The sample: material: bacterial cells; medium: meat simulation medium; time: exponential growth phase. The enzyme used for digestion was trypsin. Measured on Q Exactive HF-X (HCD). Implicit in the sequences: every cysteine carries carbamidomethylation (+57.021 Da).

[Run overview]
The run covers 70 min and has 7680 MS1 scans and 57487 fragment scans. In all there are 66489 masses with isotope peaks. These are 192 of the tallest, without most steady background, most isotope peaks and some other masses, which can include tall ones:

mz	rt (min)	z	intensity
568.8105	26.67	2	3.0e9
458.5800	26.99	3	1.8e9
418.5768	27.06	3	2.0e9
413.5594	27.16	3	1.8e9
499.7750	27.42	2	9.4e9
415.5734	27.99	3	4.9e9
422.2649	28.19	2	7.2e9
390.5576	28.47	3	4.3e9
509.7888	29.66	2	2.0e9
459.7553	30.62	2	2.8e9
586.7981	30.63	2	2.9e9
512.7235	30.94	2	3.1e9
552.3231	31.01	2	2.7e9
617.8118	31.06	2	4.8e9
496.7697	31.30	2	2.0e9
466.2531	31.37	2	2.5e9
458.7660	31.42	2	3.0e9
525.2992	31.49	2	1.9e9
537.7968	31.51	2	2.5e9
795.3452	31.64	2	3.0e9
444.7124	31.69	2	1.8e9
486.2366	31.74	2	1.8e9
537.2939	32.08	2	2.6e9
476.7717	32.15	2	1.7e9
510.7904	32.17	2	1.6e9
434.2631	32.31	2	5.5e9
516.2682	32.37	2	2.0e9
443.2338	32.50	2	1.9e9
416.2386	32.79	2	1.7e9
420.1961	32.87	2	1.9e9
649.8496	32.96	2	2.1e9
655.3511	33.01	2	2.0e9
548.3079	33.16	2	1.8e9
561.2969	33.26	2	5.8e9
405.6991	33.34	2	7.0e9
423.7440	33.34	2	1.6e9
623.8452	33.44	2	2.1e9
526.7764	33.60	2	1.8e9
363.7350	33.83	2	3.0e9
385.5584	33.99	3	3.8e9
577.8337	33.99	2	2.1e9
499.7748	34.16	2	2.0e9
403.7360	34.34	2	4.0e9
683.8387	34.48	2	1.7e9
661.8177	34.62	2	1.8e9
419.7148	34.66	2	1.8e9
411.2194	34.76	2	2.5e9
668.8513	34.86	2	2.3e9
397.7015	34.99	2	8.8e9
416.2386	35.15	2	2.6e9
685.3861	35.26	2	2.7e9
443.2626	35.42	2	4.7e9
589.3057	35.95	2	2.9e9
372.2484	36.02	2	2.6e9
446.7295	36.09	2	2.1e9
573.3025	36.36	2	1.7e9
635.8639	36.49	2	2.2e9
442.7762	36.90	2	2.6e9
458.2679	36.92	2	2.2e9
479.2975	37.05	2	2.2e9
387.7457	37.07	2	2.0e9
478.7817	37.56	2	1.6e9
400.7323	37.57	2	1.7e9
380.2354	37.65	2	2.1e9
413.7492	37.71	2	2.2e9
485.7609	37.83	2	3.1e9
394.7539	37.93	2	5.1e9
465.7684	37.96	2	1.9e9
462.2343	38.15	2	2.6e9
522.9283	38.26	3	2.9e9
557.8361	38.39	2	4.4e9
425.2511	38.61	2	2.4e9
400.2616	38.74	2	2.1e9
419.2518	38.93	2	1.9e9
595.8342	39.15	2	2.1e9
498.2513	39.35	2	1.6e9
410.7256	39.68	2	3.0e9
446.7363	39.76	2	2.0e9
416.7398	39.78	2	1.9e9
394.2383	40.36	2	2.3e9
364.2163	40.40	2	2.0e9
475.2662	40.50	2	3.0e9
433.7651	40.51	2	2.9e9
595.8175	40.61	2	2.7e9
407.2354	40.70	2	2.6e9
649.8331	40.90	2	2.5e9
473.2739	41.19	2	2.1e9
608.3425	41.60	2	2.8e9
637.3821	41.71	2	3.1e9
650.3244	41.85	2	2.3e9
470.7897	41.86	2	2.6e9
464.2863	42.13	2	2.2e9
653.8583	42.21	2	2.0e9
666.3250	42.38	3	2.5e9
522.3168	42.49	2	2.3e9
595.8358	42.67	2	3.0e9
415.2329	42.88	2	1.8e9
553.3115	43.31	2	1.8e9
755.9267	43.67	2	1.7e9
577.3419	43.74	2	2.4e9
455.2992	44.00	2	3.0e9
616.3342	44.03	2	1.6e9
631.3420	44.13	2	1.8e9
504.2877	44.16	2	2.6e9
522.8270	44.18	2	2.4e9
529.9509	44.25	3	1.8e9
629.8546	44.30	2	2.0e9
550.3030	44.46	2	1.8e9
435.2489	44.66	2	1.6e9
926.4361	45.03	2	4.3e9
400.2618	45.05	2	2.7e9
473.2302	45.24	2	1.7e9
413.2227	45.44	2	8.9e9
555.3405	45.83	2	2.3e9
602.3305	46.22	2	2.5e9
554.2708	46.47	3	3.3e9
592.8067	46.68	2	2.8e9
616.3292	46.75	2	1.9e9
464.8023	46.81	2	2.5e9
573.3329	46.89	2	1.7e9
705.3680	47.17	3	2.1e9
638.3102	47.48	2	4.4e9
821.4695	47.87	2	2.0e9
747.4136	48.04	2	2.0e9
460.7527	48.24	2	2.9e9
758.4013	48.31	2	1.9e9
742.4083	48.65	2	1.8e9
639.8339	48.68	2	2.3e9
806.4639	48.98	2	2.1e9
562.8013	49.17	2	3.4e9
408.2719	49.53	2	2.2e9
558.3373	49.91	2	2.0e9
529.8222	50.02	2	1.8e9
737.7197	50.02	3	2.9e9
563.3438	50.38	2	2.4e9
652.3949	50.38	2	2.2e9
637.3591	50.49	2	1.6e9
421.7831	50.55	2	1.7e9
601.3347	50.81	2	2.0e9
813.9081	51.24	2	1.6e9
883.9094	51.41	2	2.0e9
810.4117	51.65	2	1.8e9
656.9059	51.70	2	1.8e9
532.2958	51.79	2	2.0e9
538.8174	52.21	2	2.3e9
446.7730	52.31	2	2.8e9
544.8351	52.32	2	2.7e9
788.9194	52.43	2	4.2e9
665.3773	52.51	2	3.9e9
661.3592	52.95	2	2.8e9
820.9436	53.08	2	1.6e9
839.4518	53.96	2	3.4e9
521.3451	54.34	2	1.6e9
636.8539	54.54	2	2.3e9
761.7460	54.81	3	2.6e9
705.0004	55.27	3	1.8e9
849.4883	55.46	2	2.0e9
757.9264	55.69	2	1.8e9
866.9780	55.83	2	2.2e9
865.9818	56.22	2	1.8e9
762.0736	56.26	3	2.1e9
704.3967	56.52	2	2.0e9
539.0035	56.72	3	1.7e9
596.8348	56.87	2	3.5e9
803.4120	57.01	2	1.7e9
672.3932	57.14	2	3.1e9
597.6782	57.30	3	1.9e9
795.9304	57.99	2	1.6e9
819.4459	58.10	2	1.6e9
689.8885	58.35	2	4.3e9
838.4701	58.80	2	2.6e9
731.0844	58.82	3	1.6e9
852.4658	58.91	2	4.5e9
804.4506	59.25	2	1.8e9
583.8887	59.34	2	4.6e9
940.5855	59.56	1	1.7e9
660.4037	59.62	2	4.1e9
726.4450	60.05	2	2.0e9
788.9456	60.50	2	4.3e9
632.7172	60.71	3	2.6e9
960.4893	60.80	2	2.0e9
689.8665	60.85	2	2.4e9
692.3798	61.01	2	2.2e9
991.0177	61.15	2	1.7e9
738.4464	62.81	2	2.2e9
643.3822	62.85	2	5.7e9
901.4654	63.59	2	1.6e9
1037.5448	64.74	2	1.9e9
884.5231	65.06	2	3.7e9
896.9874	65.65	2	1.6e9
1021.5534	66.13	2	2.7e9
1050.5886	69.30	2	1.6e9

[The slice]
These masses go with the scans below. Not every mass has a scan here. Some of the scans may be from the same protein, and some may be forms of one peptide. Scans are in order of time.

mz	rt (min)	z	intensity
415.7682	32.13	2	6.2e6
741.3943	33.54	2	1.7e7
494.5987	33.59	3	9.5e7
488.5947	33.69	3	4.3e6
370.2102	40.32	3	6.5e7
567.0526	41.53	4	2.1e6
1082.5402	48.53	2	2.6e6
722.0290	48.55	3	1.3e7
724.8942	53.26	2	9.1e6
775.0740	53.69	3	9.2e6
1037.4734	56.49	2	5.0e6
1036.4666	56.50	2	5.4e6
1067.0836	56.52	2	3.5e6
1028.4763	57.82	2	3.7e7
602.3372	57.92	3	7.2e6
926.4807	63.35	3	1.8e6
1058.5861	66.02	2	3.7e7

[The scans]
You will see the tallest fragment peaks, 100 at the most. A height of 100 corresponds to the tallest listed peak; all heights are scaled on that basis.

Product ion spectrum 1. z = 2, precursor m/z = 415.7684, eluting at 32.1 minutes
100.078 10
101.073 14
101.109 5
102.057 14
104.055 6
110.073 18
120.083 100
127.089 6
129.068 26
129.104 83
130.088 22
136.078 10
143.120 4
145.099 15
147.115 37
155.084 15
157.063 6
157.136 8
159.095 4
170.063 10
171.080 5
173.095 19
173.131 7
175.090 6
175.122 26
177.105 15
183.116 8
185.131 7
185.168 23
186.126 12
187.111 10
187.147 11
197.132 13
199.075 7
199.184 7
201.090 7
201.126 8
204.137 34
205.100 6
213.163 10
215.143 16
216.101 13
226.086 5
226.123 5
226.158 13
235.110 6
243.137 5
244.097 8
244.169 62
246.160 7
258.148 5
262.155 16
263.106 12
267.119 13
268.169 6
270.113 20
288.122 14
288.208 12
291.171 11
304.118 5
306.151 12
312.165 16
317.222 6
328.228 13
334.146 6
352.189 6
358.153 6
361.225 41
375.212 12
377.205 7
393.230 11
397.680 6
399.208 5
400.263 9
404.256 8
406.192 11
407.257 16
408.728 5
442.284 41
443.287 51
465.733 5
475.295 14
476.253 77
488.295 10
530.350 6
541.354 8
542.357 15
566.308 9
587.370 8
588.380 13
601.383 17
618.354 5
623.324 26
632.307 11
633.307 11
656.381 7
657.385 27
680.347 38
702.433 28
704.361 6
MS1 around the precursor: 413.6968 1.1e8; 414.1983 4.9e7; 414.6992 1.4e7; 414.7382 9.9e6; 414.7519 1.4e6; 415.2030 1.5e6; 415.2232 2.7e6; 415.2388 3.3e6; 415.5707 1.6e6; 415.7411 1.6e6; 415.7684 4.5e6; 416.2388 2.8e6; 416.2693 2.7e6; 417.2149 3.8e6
Best match: KTLLMPK (prob. 0.90)
Peak identities: 147.115 -> y1 +K | 244.169 -> y2 +P | 375.212 -> y3 +M | 488.295 -> y4 +L | 601.383 -> y5 +L | 702.433 -> y6 +T | 587.370 -> b5 | 129.104 -> y1-18 | 130.088 -> y1-17 | 226.158 -> y2-18 | 101.109 -> a1 | 407.257 -> precursor-17^2 | 104.055 -> Imm-M

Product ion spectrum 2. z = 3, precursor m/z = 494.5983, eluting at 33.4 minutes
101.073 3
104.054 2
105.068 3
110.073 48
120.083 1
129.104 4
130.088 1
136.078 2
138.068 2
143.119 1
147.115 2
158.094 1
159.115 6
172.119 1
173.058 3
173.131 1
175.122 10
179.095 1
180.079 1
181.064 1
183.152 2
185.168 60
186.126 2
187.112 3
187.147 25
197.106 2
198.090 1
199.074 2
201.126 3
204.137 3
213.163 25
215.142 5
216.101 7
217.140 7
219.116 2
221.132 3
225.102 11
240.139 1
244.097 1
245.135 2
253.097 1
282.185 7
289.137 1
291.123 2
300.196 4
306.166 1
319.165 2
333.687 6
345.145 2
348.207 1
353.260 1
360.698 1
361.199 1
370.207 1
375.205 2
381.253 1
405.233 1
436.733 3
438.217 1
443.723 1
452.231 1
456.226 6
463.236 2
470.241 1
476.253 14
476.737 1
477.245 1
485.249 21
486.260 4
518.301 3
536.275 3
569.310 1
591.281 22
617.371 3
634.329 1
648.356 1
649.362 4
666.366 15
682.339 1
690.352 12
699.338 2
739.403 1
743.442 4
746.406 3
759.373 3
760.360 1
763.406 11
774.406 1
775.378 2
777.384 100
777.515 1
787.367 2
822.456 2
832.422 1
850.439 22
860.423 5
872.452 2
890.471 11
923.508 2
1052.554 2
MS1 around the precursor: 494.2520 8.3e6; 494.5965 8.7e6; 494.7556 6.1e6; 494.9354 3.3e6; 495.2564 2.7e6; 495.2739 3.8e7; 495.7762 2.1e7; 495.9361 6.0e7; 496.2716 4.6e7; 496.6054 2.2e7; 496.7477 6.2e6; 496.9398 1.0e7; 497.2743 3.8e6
Best match: TLSQETGVPIHDGK (prob. 0.99)
Peak identities: 147.115 -> y1 +K | 204.137 -> y2 +G | 319.165 -> y3 +D | 456.226 -> y4 +H | 569.310 -> y5 +I | 666.366 -> y6 +P | 333.687 -> y6^2 | 822.456 -> y8 +GV | 923.508 -> y9 +T | 1052.554 -> y10 +E | 634.329 -> y12^2 +SQ | 215.142 -> b2 +TL | 129.104 -> y1-18 | 130.088 -> y1-17 | 186.126 -> y2-18 | 187.112 -> y2-17 | 438.217 -> y4-18 | 648.356 -> y6-18 | 699.338 -> b7-18 | 187.147 -> a2 | 345.145 -> int. SQE | 348.207 -> int. PIH | 463.236 -> int. PIHD | 101.073 -> Imm-Q | 110.073 -> Imm-H
Probably mixed in: HSNLMVMR (2+, m/z 494.25): 175.122 -> y1 | 225.102 -> b2 | 306.166 -> y2 | 405.233 -> y3 | 452.231 -> b4 | 536.275 -> y4 | 649.362 -> y5 | 763.406 -> y6 | 850.439 -> y7

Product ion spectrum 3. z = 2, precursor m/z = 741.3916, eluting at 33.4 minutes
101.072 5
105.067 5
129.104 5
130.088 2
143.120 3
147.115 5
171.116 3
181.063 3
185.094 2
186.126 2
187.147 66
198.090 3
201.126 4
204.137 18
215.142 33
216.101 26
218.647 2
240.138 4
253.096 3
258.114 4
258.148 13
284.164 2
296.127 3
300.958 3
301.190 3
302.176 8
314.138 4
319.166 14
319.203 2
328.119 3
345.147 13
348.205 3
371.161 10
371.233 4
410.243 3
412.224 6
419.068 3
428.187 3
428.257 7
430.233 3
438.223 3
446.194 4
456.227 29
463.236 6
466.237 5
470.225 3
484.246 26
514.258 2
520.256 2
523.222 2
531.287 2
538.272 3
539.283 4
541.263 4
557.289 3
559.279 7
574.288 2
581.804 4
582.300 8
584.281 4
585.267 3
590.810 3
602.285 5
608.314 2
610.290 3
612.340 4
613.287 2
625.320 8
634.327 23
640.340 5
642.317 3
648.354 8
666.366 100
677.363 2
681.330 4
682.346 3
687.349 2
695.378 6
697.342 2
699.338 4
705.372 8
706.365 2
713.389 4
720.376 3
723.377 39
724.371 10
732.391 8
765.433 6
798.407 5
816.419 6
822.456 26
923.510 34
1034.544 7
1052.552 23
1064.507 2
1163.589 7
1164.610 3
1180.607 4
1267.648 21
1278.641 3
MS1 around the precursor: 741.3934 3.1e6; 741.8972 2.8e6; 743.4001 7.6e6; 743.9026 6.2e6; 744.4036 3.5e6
Same neutral mass as scan 2, at another charge and at about the same time. Recurring here: that scan's y2, y3, y4, y6, y8, y9, y10 and y12^2.
Best match: TLSQETGVPIHDGK (prob. 0.99)
Peak identities: 147.115 -> y1 +K | 204.137 -> y2 +G | 319.166 -> y3 +D | 456.227 -> y4 +H | 666.366 -> y6 +PI | 765.433 -> y7 +V | 822.456 -> y8 +G | 923.510 -> y9 +T | 1052.552 -> y10 +E | 1180.607 -> y11 +Q | 590.810 -> y11^2 | 1267.648 -> y12 +S | 634.327 -> y12^2 | 215.142 -> b2 +TL | 302.176 -> b3 +S | 430.233 -> b4 +Q | 559.279 -> b5 +E | 816.419 -> b8 +TGV | 1278.641 -> b12 | 129.104 -> y1-18 | 130.088 -> y1-17 | 186.126 -> y2-18 | 648.354 -> y6-18 | 1034.544 -> y10-18 | 1163.589 -> y11-17 | 581.804 -> y11-18^2 | 582.300 -> y11-17^2 | 625.320 -> y12-18^2 | 284.164 -> b3-18 | 412.224 -> b4-18 | 541.263 -> b5-18 | 642.317 -> b6-18 | 699.338 -> b7-18 | 798.407 -> b8-18 | 187.147 -> a2 | 531.287 -> a5 | 732.391 -> precursor-18^2 | 198.090 -> int. SQ-18 | 201.126 -> int. LS | 216.101 -> int. SQ | 240.138 -> int. TGV-18 | 253.096 -> int. HD | 258.114 -> int. QE | 258.148 -> int. TGV | 345.147 -> int. SQE | 348.205 -> int. PIH | 446.194 -> int. SQET | 463.236 -> int. PIHD | 520.256 -> int. PIHDG | 101.072 -> Imm-Q

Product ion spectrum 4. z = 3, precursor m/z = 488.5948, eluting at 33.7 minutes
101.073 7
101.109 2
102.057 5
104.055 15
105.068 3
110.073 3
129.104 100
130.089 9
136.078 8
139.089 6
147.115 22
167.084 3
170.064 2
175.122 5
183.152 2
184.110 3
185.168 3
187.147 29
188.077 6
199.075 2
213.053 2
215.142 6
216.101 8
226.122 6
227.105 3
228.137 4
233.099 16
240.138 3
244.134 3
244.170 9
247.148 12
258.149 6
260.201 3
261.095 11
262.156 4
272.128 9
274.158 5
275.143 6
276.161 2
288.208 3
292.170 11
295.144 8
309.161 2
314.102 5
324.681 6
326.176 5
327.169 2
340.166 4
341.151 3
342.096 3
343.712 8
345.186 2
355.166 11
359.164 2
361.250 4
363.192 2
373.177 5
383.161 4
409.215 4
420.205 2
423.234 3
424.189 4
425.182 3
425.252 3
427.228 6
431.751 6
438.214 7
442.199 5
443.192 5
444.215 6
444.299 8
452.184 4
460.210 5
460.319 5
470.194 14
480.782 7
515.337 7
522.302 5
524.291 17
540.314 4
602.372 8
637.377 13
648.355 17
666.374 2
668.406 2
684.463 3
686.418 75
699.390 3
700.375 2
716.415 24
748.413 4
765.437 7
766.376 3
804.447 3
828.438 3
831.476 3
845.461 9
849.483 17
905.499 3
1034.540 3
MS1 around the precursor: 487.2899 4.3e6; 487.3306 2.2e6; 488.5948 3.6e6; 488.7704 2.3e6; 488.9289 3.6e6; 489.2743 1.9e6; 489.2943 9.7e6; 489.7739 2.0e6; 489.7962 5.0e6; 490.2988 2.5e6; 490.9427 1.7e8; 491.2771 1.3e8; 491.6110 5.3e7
Best match: TLSQETGVPIHD[Dehydrated]GK (prob. 0.35); anything else (prob. 0.65)
Peak identities: 147.115 -> y1 +K | 438.214 -> y4 +HD[Dehydrated]G | 648.355 -> y6 +PI | 324.681 -> y6^2 | 804.447 -> y8 +GV | 905.499 -> y9 +T | 1034.540 -> y10 +E | 215.142 -> b2 +TL | 129.104 -> y1-18 | 130.089 -> y1-17 | 420.205 -> y4-18 | 187.147 -> a2 | 101.073 -> Imm-Q | 101.109 -> Imm-K | 102.057 -> Imm-E | 110.073 -> Imm-H

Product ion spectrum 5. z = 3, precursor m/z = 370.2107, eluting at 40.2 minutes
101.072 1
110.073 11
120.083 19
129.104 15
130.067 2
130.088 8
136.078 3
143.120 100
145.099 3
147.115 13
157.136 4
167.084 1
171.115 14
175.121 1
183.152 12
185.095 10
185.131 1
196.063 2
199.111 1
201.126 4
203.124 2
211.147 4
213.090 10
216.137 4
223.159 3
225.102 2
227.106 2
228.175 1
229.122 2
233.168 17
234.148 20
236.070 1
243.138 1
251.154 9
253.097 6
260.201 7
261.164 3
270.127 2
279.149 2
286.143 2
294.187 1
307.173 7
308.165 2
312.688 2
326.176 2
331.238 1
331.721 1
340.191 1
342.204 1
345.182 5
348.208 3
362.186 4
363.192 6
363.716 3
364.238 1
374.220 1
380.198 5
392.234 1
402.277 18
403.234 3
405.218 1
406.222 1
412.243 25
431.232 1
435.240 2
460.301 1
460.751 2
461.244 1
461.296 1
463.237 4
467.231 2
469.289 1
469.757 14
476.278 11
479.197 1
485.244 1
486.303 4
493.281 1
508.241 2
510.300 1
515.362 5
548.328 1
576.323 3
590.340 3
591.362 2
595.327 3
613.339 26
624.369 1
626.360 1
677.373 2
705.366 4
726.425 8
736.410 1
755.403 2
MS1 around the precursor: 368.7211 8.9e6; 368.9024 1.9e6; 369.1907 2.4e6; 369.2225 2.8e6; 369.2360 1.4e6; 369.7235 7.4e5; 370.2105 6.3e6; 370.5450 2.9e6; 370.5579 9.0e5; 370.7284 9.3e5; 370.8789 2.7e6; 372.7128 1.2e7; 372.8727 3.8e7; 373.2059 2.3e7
Best match: GIDPIHLESK (prob. 0.99)
Peak identities: 147.115 -> y1 +K | 234.148 -> y2 +S | 363.192 -> y3 +E | 476.278 -> y4 +L | 613.339 -> y5 +H | 307.173 -> y5^2 | 726.425 -> y6 +I | 363.716 -> y6^2 | 412.243 -> y7^2 +P | 469.757 -> y8^2 +D | 171.115 -> b2 +GI | 286.143 -> b3 +D | 129.104 -> y1-18 | 130.088 -> y1-17 | 216.137 -> y2-18 | 345.182 -> y3-18 | 595.327 -> y5-18 | 403.234 -> y7-18^2 | 460.751 -> y8-18^2 | 461.244 -> y8-17^2 | 143.120 -> a2 | 183.152 -> int. PI-28 | 185.095 -> int. DP-28 | 201.126 -> int. ID-28 | 211.147 -> int. PI | 213.090 -> int. DP | 223.159 -> int. IH-28 | 229.122 -> int. ID | 243.138 -> int. LE | 251.154 -> int. IH | 326.176 -> int. IDP | 348.208 -> int. PIH | 362.186 -> int. HLE-18 | 364.238 -> int. IHL | 380.198 -> int. HLE | 461.296 -> int. PIHL | 463.237 -> int. DPIH | 467.231 -> int. HLES | 493.281 -> int. IHLE | 590.340 -> int. PIHLE | 677.373 -> int. PIHLES | 110.073 -> Imm-H

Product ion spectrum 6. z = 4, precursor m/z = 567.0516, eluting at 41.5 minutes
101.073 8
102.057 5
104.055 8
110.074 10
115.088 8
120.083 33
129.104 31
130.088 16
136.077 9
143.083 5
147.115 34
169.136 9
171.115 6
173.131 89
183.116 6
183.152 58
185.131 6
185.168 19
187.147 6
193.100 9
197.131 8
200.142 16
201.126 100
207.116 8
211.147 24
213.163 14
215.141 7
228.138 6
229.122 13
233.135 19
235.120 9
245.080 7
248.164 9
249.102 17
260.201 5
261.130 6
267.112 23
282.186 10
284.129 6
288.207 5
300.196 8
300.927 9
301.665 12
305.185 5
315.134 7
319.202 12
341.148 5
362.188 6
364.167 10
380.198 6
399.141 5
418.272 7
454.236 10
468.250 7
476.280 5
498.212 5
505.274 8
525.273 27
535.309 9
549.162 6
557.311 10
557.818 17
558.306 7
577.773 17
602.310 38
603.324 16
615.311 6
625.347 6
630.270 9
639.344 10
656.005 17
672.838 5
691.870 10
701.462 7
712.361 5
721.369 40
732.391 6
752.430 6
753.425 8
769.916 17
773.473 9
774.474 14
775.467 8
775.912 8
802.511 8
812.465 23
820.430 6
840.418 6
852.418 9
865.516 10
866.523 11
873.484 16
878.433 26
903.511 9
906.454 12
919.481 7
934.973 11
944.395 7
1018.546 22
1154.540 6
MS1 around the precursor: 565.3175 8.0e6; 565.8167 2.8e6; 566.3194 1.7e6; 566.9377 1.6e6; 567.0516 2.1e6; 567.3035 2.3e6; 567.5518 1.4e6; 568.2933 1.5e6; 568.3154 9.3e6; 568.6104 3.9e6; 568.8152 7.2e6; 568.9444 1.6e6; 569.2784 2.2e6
Best match: SLVPIAQDPHEHEPLPADTAK (prob. 0.99)
Peak identities: 147.115 -> y1 +K | 319.202 -> y3 +TA | 505.274 -> y5 +AD | 301.665 -> y6^2 +P | 812.465 -> y8 +PL | 672.838 -> y12^2 | 721.369 -> y13^2 +P | 878.433 -> y16^2 +AQD | 934.973 -> y17^2 +I | 656.005 -> y18^3 +P | 201.126 -> b2 +SL | 300.196 -> b3 +V | 129.104 -> y1-18 | 130.088 -> y1-17 | 200.142 -> y2-18 | 712.361 -> y13-18^2 | 183.116 -> b2-18 | 282.186 -> b3-18 | 903.511 -> b9-18 | 173.131 -> a2 | 284.129 -> int. PAD | 315.134 -> int. AQD | 341.148 -> int. QDP | 364.167 -> int. PHE | 525.273 -> int. PIAQD | 630.270 -> int. PHEHE | 101.073 -> Imm-Q | 102.057 -> Imm-E | 110.074 -> Imm-H

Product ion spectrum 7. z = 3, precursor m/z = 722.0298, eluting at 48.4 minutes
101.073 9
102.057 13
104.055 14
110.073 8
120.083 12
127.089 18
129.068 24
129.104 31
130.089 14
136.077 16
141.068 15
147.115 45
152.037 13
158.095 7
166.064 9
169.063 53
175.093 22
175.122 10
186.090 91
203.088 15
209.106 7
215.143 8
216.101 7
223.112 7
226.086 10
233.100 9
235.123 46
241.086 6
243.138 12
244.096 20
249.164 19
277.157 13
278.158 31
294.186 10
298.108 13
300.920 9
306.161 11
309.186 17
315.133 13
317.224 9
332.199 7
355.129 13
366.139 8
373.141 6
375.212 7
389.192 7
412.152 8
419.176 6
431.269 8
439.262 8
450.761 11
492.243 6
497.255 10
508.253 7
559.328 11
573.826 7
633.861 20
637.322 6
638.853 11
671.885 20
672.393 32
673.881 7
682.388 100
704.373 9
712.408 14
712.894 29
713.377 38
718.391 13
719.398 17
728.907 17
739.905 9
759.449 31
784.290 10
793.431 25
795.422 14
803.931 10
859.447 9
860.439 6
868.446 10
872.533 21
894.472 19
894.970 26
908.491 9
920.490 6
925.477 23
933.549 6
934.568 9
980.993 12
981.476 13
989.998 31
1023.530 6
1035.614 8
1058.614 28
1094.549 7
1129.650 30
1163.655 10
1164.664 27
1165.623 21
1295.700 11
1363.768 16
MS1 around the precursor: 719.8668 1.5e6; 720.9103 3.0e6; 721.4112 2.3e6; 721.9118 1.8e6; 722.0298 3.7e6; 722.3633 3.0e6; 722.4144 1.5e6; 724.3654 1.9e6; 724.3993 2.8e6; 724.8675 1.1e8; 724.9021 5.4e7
Best match: GQENEQDPHAWLSIQNGIK (prob. 0.99)
Peak identities: 147.115 -> y1 +K | 317.224 -> y3 +GI | 431.269 -> y4 +N | 559.328 -> y5 +Q | 759.449 -> y7 +SI | 872.533 -> y8 +L | 1058.614 -> y9 +W | 1129.650 -> y10 +A | 633.861 -> y11^2 +H | 1363.768 -> y12 +P | 682.388 -> y12^2 | 739.905 -> y13^2 +D | 803.931 -> y14^2 +Q | 925.477 -> y16^2 +NE | 989.998 -> y17^2 +E | 186.090 -> b2 +GQ | 315.133 -> b3 +E | 129.104 -> y1-18 | 130.089 -> y1-17 | 795.422 -> y14-17^2 | 859.447 -> y15-18^2 | 980.993 -> y17-18^2 | 169.063 -> b2-17 | 298.108 -> b3-17 | 412.152 -> b4-17 | 784.290 -> b7-17 | 158.095 -> a2 | 209.106 -> int. HA | 216.101 -> int. EN-28 | 226.086 -> int. EN-18 | 235.123 -> int. PH | 244.096 -> int. EN | 306.161 -> int. PHA | 355.129 -> int. ENE-18 | 373.141 -> int. ENE | 492.243 -> int. PHAW | 101.073 -> Imm-Q | 102.057 -> Imm-E | 110.073 -> Imm-H

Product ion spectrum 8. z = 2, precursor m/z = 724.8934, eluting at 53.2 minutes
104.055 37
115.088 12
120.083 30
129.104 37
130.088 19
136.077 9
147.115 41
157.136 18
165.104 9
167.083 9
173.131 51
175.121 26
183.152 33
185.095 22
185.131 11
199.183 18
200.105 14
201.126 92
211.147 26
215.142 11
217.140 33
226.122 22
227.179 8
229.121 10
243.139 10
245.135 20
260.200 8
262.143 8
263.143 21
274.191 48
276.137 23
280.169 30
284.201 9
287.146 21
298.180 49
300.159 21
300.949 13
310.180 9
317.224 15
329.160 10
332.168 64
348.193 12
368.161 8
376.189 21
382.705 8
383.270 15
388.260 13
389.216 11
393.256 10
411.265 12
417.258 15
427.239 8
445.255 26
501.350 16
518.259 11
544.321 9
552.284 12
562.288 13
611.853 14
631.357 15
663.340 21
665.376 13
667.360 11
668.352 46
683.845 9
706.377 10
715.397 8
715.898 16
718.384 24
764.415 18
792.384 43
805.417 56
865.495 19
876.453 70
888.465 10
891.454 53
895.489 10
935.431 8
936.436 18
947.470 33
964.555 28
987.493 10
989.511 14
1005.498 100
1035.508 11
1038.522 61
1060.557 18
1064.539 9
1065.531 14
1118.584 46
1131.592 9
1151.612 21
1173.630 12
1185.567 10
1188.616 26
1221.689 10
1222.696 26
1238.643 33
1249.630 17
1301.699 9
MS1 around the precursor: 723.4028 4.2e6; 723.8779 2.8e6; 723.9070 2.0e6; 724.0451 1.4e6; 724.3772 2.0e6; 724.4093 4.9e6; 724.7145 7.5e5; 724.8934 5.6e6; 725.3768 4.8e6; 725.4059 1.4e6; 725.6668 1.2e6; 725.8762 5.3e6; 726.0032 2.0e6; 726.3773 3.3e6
Best match: LPSLFVETSVNDK (prob. 0.99)
Peak identities: 147.115 -> y1 +K | 262.143 -> y2 +D | 376.189 -> y3 +N | 562.288 -> y5 +SV | 663.340 -> y6 +T | 792.384 -> y7 +E | 891.454 -> y8 +V | 1038.522 -> y9 +F | 1151.612 -> y10 +L | 1238.643 -> y11 +S | 668.352 -> y12^2 +P | 211.147 -> b2 +LP | 298.180 -> b3 +S | 411.265 -> b4 +L | 129.104 -> y1-18 | 130.088 -> y1-17 | 280.169 -> b3-18 | 393.256 -> b4-18 | 183.152 -> a2 | 383.270 -> a4 | 544.321 -> int. PSLFV | 120.083 -> Imm-F
Probably mixed in: RGDVLGSFDIAGIK (2+, m/z 724.41): 260.200 -> y2 | 317.224 -> y3 | 329.160 -> b3 | 388.260 -> y4 | 947.470 -> b9 | 1060.557 -> b10 | 1131.592 -> b11 | 1188.616 -> b12 | 1301.699 -> b13

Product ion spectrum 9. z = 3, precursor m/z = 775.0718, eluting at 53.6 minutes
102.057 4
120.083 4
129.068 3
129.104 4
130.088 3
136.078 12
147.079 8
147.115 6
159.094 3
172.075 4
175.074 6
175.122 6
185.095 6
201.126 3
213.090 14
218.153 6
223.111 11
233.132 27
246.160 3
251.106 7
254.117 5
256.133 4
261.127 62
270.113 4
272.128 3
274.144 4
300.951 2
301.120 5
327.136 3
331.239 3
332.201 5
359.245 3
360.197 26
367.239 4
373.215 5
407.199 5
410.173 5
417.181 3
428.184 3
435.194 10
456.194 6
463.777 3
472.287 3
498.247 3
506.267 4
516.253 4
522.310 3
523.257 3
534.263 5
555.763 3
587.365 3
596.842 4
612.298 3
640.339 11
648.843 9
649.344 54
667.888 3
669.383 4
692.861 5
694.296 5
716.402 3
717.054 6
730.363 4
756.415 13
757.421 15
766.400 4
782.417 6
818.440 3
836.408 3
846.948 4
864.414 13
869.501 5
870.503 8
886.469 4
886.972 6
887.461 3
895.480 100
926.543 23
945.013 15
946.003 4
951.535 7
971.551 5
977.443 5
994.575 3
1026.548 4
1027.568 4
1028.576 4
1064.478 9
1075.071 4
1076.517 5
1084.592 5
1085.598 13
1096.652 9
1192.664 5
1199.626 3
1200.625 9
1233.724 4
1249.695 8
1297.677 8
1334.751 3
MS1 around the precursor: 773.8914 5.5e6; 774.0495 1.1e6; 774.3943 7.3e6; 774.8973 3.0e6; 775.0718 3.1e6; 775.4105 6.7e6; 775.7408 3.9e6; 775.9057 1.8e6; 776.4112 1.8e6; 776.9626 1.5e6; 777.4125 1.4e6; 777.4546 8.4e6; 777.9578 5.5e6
Best match: SSPYVPGWDTHGLPIEQQLAK (prob. 0.99)
Peak identities: 147.115 -> y1 +K | 218.153 -> y2 +A | 331.239 -> y3 +L | 587.365 -> y5 +QQ | 716.402 -> y6 +E | 926.543 -> y8 +PI | 463.777 -> y8^2 | 1096.652 -> y10 +GL | 1233.724 -> y11 +H | 1334.751 -> y12 +T | 667.888 -> y12^2 | 818.440 -> y14^2 +WD | 846.948 -> y15^2 +G | 895.480 -> y16^2 +P | 945.013 -> y17^2 +V | 1026.548 -> y18^2 +Y | 1075.071 -> y19^2 +P | 717.054 -> y19^3 | 175.074 -> b2 +SS | 272.128 -> b3 +P | 435.194 -> b4 +Y | 534.263 -> b5 +V | 129.104 -> y1-18 | 130.088 -> y1-17 | 201.126 -> y2-17 | 886.469 -> y16-18^2 | 886.972 -> y16-17^2 | 254.117 -> b3-18 | 417.181 -> b4-18 | 516.253 -> b5-18 | 147.079 -> a2 | 407.199 -> a4 | 506.267 -> a5 | 360.197 -> int. PYV | 456.194 -> int. PGWD | 102.057 -> Imm-E | 136.078 -> Imm-Y | 159.094 -> Imm-W

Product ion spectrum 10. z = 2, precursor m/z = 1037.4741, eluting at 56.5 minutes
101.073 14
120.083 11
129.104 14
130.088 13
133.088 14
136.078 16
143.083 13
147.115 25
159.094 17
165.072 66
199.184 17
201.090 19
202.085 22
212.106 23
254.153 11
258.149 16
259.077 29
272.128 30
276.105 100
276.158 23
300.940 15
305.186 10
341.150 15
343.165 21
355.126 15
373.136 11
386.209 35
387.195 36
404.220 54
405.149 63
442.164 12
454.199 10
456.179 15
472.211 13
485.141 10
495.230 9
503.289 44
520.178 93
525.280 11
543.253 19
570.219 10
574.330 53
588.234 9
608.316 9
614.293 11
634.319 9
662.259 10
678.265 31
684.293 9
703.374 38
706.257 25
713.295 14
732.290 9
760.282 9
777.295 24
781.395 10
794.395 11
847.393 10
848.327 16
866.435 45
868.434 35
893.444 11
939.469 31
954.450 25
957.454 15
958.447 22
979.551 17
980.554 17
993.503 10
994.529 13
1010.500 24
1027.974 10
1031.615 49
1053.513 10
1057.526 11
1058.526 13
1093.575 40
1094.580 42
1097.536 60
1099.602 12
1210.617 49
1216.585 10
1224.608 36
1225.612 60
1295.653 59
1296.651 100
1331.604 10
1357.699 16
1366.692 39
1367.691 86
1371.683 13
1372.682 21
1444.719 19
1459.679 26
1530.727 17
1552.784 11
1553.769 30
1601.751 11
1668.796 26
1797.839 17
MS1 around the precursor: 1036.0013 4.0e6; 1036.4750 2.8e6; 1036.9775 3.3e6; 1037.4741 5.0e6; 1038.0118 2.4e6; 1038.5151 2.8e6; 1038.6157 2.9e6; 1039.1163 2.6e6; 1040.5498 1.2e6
Best match: M[Oxidation]QEDWAAMNLYEAVQEK selected as M+2 (prob. 0.99)
Peak identities: 147.115 -> y1 +K | 276.158 -> y2 +E | 404.220 -> y3 +Q | 503.289 -> y4 +V | 574.330 -> y5 +A | 703.374 -> y6 +E | 866.435 -> y7 +Y | 1093.575 -> y9 +NL | 1224.608 -> y10 +M | 1295.653 -> y11 +A | 1366.692 -> y12 +A | 1552.784 -> y13 +W | 276.105 -> b2 +M[Oxidation]Q | 405.149 -> b3 +E | 520.178 -> b4 +D | 706.257 -> b5 +W | 777.295 -> b6 +A | 848.327 -> b7 +A | 129.104 -> y1-18 | 130.088 -> y1-17 | 258.149 -> y2-18 | 386.209 -> y3-18 | 387.195 -> y3-17 | 954.450 -> y16-17^2 | 212.106 -> b2-64 | 259.077 -> b2-17 | 341.150 -> b3-64 | 456.179 -> b4-64 | 713.295 -> b6-64 | 760.282 -> b6-17 | 678.265 -> a5 | 1027.974 -> precursor-17^2 | 101.073 -> Imm-Q | 136.078 -> Imm-Y | 159.094 -> Imm-W | 1094.580 -> y9 13C | 1225.612 -> y10 13C | 1296.651 -> y11 13C | 1367.691 -> y12 13C

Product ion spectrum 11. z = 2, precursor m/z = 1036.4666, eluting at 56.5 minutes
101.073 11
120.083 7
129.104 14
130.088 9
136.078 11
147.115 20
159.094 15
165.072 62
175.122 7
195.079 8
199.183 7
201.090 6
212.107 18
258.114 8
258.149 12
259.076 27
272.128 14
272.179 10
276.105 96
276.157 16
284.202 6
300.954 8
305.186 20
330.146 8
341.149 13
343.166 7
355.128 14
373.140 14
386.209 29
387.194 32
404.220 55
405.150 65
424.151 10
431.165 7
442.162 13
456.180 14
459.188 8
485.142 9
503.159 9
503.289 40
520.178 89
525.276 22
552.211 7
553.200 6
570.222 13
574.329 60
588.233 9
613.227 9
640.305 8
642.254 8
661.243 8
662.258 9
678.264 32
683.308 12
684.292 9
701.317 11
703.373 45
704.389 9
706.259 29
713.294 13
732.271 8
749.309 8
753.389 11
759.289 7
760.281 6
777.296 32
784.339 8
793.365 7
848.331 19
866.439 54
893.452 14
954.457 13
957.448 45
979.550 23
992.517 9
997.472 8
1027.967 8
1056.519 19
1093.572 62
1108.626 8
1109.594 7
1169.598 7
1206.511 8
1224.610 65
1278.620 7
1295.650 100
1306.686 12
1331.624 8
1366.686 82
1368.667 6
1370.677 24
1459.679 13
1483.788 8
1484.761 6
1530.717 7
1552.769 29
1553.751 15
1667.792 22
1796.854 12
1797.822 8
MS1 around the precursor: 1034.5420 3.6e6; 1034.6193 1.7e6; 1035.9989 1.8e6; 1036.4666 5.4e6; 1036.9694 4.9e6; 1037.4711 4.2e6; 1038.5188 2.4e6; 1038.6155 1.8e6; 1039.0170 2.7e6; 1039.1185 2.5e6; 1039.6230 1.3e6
Best match: M[Oxidation]QEDWAAMNLYEAVQEK (prob. 0.90)
Peak identities: 147.115 -> y1 +K | 276.157 -> y2 +E | 404.220 -> y3 +Q | 503.289 -> y4 +V | 574.329 -> y5 +A | 703.373 -> y6 +E | 866.439 -> y7 +Y | 1093.572 -> y9 +NL | 1224.610 -> y10 +M | 1295.650 -> y11 +A | 1366.686 -> y12 +A | 1552.769 -> y13 +W | 1667.792 -> y14 +D | 1796.854 -> y15 +E | 276.105 -> b2 +M[Oxidation]Q | 405.150 -> b3 +E | 520.178 -> b4 +D | 706.259 -> b5 +W | 777.296 -> b6 +A | 848.331 -> b7 +A | 1206.511 -> b10 +MNL | 129.104 -> y1-18 | 130.088 -> y1-17 | 258.149 -> y2-18 | 386.209 -> y3-18 | 387.194 -> y3-17 | 1278.620 -> y11-17 | 212.107 -> b2-64 | 259.076 -> b2-17 | 341.149 -> b3-64 | 456.180 -> b4-64 | 759.289 -> b6-18 | 784.339 -> b7-64 | 678.264 -> a5 | 1027.967 -> precursor-17^2 | 201.090 -> int. EA | 258.114 -> int. QE | 431.165 -> int. EDW | 101.073 -> Imm-Q | 136.078 -> Imm-Y | 159.094 -> Imm-W
Probably mixed in: EENSQISNLVGM[Oxidation]LDGYSAK (2+, m/z 1036.00): 305.186 -> y3 | 373.140 -> b3 | 525.276 -> y5 | 588.233 -> b5 | 640.305 -> y6 | 701.317 -> b6 | 753.389 -> y7 | 957.448 -> y9 | 1056.519 -> y10 | 1169.598 -> y11 | 1370.677 -> y13

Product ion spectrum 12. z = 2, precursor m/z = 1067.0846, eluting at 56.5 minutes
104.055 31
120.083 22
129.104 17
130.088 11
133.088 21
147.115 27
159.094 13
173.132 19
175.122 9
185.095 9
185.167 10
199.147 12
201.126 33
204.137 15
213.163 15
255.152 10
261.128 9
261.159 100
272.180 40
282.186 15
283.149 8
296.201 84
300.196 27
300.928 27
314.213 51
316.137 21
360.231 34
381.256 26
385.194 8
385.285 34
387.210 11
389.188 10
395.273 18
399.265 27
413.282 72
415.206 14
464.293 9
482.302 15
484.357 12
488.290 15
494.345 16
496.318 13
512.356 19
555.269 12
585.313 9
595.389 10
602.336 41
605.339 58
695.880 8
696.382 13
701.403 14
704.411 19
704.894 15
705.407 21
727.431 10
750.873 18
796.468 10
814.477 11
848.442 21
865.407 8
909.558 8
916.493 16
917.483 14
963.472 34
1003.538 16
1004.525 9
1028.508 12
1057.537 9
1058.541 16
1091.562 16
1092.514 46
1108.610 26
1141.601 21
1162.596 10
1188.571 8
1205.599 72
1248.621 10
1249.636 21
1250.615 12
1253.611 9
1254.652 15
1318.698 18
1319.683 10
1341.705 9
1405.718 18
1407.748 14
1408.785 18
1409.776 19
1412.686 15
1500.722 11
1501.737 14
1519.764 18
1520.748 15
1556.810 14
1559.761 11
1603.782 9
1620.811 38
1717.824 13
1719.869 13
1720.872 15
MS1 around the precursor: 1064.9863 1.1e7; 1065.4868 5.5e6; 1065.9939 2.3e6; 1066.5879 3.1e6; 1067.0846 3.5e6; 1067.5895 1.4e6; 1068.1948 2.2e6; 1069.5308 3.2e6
Best match: LSIVVTNSILEDM[Oxidation]VNQVGGK selected as M+1 (prob. 0.99)
Peak identities: 147.115 -> y1 +K | 204.137 -> y2 +G | 261.159 -> y3 +G | 360.231 -> y4 +V | 488.290 -> y5 +Q | 602.336 -> y6 +N | 701.403 -> y7 +V | 848.442 -> y8 +M[Oxidation] | 963.472 -> y9 +D | 1092.514 -> y10 +E | 1205.599 -> y11 +L | 1318.698 -> y12 +I | 1405.718 -> y13 +S | 1519.764 -> y14 +N | 1620.811 -> y15 +T | 1719.869 -> y16 +V | 201.126 -> b2 +LS | 314.213 -> b3 +I | 413.282 -> b4 +V | 512.356 -> b5 +V | 814.477 -> b8 +TNS | 129.104 -> y1-18 | 130.088 -> y1-17 | 585.313 -> y6-17 | 1141.601 -> y11-64 | 1188.571 -> y11-17 | 1556.810 -> y15-64 | 1603.782 -> y15-17 | 296.201 -> b3-18 | 395.273 -> b4-18 | 494.345 -> b5-18 | 595.389 -> b6-18 | 796.468 -> b8-18 | 909.558 -> b9-18 | 173.132 -> a2 | 385.285 -> a4 | 484.357 -> a5 | 185.167 -> int. IV-28 | 199.147 -> int. VV | 213.163 -> int. IV | 282.186 -> int. SIV-18 | 300.196 -> int. SIV | 399.265 -> int. SIVV | 104.055 -> Imm-M | 1720.872 -> y16 13C

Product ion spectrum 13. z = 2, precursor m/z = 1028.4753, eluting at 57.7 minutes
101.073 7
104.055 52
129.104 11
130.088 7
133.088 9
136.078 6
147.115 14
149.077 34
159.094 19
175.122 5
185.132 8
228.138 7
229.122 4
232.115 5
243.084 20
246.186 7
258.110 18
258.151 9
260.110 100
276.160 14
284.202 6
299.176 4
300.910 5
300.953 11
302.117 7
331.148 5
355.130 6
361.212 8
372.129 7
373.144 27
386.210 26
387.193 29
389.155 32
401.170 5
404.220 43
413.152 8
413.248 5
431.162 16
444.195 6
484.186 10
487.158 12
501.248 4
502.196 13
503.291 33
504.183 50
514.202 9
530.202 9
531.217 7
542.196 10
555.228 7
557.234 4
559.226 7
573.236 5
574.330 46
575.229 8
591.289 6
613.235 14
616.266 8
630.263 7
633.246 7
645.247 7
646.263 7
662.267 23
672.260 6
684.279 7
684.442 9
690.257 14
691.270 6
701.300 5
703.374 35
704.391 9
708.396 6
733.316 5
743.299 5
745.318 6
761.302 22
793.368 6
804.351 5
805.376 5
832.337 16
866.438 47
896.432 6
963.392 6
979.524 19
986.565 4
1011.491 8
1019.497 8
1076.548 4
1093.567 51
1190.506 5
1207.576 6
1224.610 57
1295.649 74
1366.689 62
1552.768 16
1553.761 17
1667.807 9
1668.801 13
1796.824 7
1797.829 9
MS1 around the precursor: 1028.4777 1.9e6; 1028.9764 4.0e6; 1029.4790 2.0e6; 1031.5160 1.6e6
Against scan 11, this peptide measures about 15.98 Da lighter. Shared peaks include that scan's y6, y7, y9, y10, y11, y12, y13 and y14. Shifted by that mass: scan 11's b4 to 504.183, b6 to 761.302, b7 to 832.337, b10 to 1190.506.
Best match: MQEDWAAMNLYEAVQEK (prob. 0.99)
Peak identities: 147.115 -> y1 +K | 276.160 -> y2 +E | 404.220 -> y3 +Q | 503.291 -> y4 +V | 574.330 -> y5 +A | 703.374 -> y6 +E | 866.438 -> y7 +Y | 979.524 -> y8 +L | 1093.567 -> y9 +N | 1224.610 -> y10 +M | 1295.649 -> y11 +A | 1366.689 -> y12 +A | 1552.768 -> y13 +W | 1667.807 -> y14 +D | 260.110 -> b2 +MQ | 389.155 -> b3 +E | 504.183 -> b4 +D | 761.302 -> b6 +WA | 832.337 -> b7 +A | 963.392 -> b8 +M | 1190.506 -> b10 +NL | 129.104 -> y1-18 | 130.088 -> y1-17 | 258.151 -> y2-18 | 386.210 -> y3-18 | 387.193 -> y3-17 | 1076.548 -> y9-17 | 1207.576 -> y10-17 | 243.084 -> b2-17 | 372.129 -> b3-17 | 487.158 -> b4-17 | 672.260 -> b5-18 | 743.299 -> b6-18 | 232.115 -> a2 | 804.351 -> a7 | 228.138 -> int. NL | 258.110 -> int. QE | 299.176 -> int. AVQ | 302.117 -> int. DW | 355.130 -> int. QED-18 | 373.144 -> int. QED | 413.152 -> int. EDW-18 | 431.162 -> int. EDW | 444.195 -> int. DWAA | 559.226 -> int. QEDW | 101.073 -> Imm-Q | 104.055 -> Imm-M | 136.078 -> Imm-Y | 159.094 -> Imm-W | 1553.761 -> y13 13C | 1668.801 -> y14 13C

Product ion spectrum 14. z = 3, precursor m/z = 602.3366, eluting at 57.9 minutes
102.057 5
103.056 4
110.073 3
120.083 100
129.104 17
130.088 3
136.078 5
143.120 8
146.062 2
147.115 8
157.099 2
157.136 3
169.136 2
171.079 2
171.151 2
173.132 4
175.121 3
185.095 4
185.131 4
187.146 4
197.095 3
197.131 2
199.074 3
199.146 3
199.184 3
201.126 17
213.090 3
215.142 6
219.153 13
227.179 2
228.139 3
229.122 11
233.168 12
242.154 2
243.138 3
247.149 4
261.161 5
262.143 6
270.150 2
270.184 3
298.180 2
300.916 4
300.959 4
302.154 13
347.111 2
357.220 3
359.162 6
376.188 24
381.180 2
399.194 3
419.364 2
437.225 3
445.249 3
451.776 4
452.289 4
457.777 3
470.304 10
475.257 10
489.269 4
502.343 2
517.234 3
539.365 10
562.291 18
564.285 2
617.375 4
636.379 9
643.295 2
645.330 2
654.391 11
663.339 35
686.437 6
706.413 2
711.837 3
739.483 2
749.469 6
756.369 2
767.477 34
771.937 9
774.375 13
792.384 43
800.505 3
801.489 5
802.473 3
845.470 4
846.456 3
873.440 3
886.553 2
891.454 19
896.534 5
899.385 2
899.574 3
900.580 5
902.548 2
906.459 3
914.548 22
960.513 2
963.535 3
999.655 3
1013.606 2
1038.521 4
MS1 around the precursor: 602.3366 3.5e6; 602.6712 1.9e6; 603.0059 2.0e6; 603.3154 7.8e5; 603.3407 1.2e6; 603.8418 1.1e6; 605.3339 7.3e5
Against scan 8, the neutral mass is about 356.22 Da heavier. Recurring here: scan 8's y1, y2, y3, y5, y6, y7, y8 and y9. Shifted by that mass: scan 8's b3 to 654.391 (b6 here), b4 to 767.477 (b7 here).
Best match: DLKLPSLFVETSVNDK (prob. 0.99)
Peak identities: 147.115 -> y1 +K | 262.143 -> y2 +D | 376.188 -> y3 +N | 475.257 -> y4 +V | 562.291 -> y5 +S | 663.339 -> y6 +T | 792.384 -> y7 +E | 891.454 -> y8 +V | 1038.521 -> y9 +F | 229.122 -> b2 +DL | 357.220 -> b3 +K | 470.304 -> b4 +L | 654.391 -> b6 +PS | 767.477 -> b7 +L | 914.548 -> b8 +F | 457.777 -> b8^2 | 129.104 -> y1-18 | 130.088 -> y1-17 | 359.162 -> y3-17 | 645.330 -> y6-18 | 774.375 -> y7-18 | 873.440 -> y8-18 | 437.225 -> y8-18^2 | 452.289 -> b4-18 | 636.379 -> b6-18 | 749.469 -> b7-18 | 896.534 -> b8-18 | 201.126 -> a2 | 739.483 -> a7 | 886.553 -> a8 | 157.099 -> int. PS-28 | 185.095 -> int. PS | 219.153 -> int. FV-28 | 233.168 -> int. LF-28 | 247.149 -> int. FV | 261.161 -> int. LF | 298.180 -> int. LPS | 445.249 -> int. PSLF | 102.057 -> Imm-E | 120.083 -> Imm-F

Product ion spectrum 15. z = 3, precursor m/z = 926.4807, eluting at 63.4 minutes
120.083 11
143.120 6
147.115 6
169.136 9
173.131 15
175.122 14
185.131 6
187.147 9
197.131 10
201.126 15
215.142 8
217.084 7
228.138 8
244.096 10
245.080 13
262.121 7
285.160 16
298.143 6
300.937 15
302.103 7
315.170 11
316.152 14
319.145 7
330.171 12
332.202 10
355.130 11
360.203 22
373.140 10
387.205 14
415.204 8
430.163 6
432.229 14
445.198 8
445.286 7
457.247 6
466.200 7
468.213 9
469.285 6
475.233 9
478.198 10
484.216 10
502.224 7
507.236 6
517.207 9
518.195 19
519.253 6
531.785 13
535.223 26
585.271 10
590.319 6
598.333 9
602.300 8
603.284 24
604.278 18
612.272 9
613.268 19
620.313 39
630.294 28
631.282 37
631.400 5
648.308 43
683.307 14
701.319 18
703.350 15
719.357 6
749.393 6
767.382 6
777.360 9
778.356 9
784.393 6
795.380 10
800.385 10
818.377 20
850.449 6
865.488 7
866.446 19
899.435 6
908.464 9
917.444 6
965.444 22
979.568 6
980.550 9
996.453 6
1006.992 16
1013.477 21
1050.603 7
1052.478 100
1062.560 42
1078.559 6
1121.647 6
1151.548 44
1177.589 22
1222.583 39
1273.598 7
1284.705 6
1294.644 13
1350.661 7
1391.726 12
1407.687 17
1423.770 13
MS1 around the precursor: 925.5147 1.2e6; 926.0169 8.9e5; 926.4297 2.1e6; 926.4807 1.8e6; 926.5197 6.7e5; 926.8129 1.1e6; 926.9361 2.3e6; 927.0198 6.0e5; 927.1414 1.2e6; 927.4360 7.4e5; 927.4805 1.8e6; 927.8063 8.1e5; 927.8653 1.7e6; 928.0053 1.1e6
Best match: LGVQAEWDNPYITLDPVFESNEIK (prob. 0.90)
Peak identities: 147.115 -> y1 +K | 590.319 -> y5 | 719.357 -> y6 +E | 866.446 -> y7 +F | 1062.560 -> y9 +PV | 531.785 -> y9^2 | 1177.589 -> y10 +D | 1391.726 -> y12 +TL | 469.285 -> b5 | 598.333 -> b6 +E | 784.393 -> b7 +W | 899.435 -> b8 +D | 1013.477 -> b9 +N | 1273.598 -> b11 +PY | 767.382 -> b7-17 | 996.453 -> b9-17 | 143.120 -> a2 | 120.083 -> Imm-F
Probably mixed in: SLDEGQAVSFDVEDGQR (2+, m/z 926.43): 175.122 -> y1 | 201.126 -> b2 | 316.152 -> b3 | 360.203 -> y3 | 445.198 -> b4 | 475.233 -> y4 | 604.278 -> y5 | 701.319 -> b7 | 703.350 -> y6 | 800.385 -> b8 | 818.377 -> y7 | 965.444 -> y8 | 1052.478 -> y9 | 1151.548 -> y10 | 1222.583 -> y11

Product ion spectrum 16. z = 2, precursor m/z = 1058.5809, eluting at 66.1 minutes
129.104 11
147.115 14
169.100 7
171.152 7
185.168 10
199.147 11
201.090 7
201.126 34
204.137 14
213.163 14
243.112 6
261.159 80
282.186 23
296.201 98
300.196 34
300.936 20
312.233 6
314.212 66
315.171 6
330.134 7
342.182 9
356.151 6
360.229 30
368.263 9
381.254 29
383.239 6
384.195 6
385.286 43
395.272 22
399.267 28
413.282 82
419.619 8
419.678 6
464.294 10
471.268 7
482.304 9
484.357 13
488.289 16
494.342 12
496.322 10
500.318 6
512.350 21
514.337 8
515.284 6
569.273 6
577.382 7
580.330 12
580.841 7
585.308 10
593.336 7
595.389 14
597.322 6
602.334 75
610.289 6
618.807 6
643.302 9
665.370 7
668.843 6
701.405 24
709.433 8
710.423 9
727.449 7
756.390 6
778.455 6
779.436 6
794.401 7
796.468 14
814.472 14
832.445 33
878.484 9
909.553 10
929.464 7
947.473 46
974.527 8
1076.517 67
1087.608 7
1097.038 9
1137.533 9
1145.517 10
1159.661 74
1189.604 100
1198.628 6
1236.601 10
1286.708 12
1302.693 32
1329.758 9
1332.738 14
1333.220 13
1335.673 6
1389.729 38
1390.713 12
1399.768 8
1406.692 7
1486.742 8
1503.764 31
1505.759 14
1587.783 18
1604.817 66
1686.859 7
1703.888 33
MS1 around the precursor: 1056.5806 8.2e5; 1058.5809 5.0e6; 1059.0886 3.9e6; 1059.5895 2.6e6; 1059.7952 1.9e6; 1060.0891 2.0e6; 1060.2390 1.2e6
Best match: LSIVVTNSILEDMVNQVGGK (prob. 0.99)
Peak identities: 147.115 -> y1 +K | 204.137 -> y2 +G | 261.159 -> y3 +G | 360.229 -> y4 +V | 488.289 -> y5 +Q | 602.334 -> y6 +N | 701.405 -> y7 +V | 832.445 -> y8 +M | 947.473 -> y9 +D | 1076.517 -> y10 +E | 1189.604 -> y11 +L | 1302.693 -> y12 +I | 1389.729 -> y13 +S | 1503.764 -> y14 +N | 1604.817 -> y15 +T | 1703.888 -> y16 +V | 201.126 -> b2 +LS | 314.212 -> b3 +I | 413.282 -> b4 +V | 512.350 -> b5 +V | 727.449 -> b7 +TN | 814.472 -> b8 +S | 129.104 -> y1-18 | 471.268 -> y5-17 | 585.308 -> y6-17 | 929.464 -> y9-18 | 1486.742 -> y14-17 | 1587.783 -> y15-17 | 794.401 -> y15-17^2 | 1686.859 -> y16-17 | 296.201 -> b3-18 | 395.272 -> b4-18 | 494.342 -> b5-18 | 595.389 -> b6-18 | 709.433 -> b7-18 | 710.423 -> b7-17 | 796.468 -> b8-18 | 909.553 -> b9-18 | 385.286 -> a4 | 484.357 -> a5 | 171.152 -> int. VV-28 | 185.168 -> int. IV-28 | 199.147 -> int. VV | 213.163 -> int. IV | 243.112 -> int. NQ | 282.186 -> int. SIV-18 | 300.196 -> int. SIV | 312.233 -> int. IVV | 315.171 -> int. VTN | 342.182 -> int. VNQ | 399.267 -> int. SIVV

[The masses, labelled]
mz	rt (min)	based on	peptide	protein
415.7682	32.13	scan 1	KTLLMPK	ileS
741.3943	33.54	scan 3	TLSQETGVPIHDGK	Metal ABC transporter substrate-binding protein (A0A1D2LM45)
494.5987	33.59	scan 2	TLSQETGVPIHDGK	Metal ABC transporter substrate-binding protein (A0A1D2LM45)
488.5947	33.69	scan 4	TLSQETGVPIHD[Dehydrated]GK (only a guess)	Metal ABC transporter substrate-binding protein (A0A1D2LM45), if the peptide is right
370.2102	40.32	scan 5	GIDPIHLESK	Metal ABC transporter substrate-binding protein (A0A1D2LM45)
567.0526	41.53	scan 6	SLVPIAQDPHEHEPLPADTAK	Metal ABC transporter substrate-binding protein (A0A1D2LM45)
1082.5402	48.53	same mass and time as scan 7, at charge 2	GQENEQDPHAWLSIQNGIK	Metal ABC transporter substrate-binding protein (A0A1D2LM45)
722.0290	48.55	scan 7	GQENEQDPHAWLSIQNGIK	Metal ABC transporter substrate-binding protein (A0A1D2LM45)
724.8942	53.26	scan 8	LPSLFVETSVNDK	Metal ABC transporter substrate-binding protein (A0A1D2LM45)
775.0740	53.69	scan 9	SSPYVPGWDTHGLPIEQQLAK	ileS
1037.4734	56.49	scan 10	M[Oxidation]QEDWAAMNLYEAVQEK selected as M+2	ileS
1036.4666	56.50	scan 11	M[Oxidation]QEDWAAMNLYEAVQEK	ileS
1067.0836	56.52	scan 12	LSIVVTNSILEDM[Oxidation]VNQVGGK selected as M+1	Metal ABC transporter substrate-binding protein (A0A1D2LM45)
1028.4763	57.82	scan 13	MQEDWAAMNLYEAVQEK	ileS
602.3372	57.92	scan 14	DLKLPSLFVETSVNDK	Metal ABC transporter substrate-binding protein (A0A1D2LM45)
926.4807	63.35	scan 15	LGVQAEWDNPYITLDPVFESNEIK	ileS
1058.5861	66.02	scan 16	LSIVVTNSILEDMVNQVGGK	Metal ABC transporter substrate-binding protein (A0A1D2LM45)

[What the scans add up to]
- Scans 1, 9, 10, 11, 13 and 15: 4 peptides of Isoleucine--tRNA ligase (ileS, A0A1D2JR27). These scans cover residues 5-11, 27-43, 87-107 and 142-165 of its 926 residues.
- Scans 2, 3, 5, 6, 7, 8, 12, 14 and 16: 7 peptides of Metal ABC transporter substrate-binding protein (BTBSAS_40079, A0A1D2LM45). These scans cover residues 40-59, 65-85, 129-157, 253-268 and 272-285 of its 318 residues. Scan 4 may belong here too.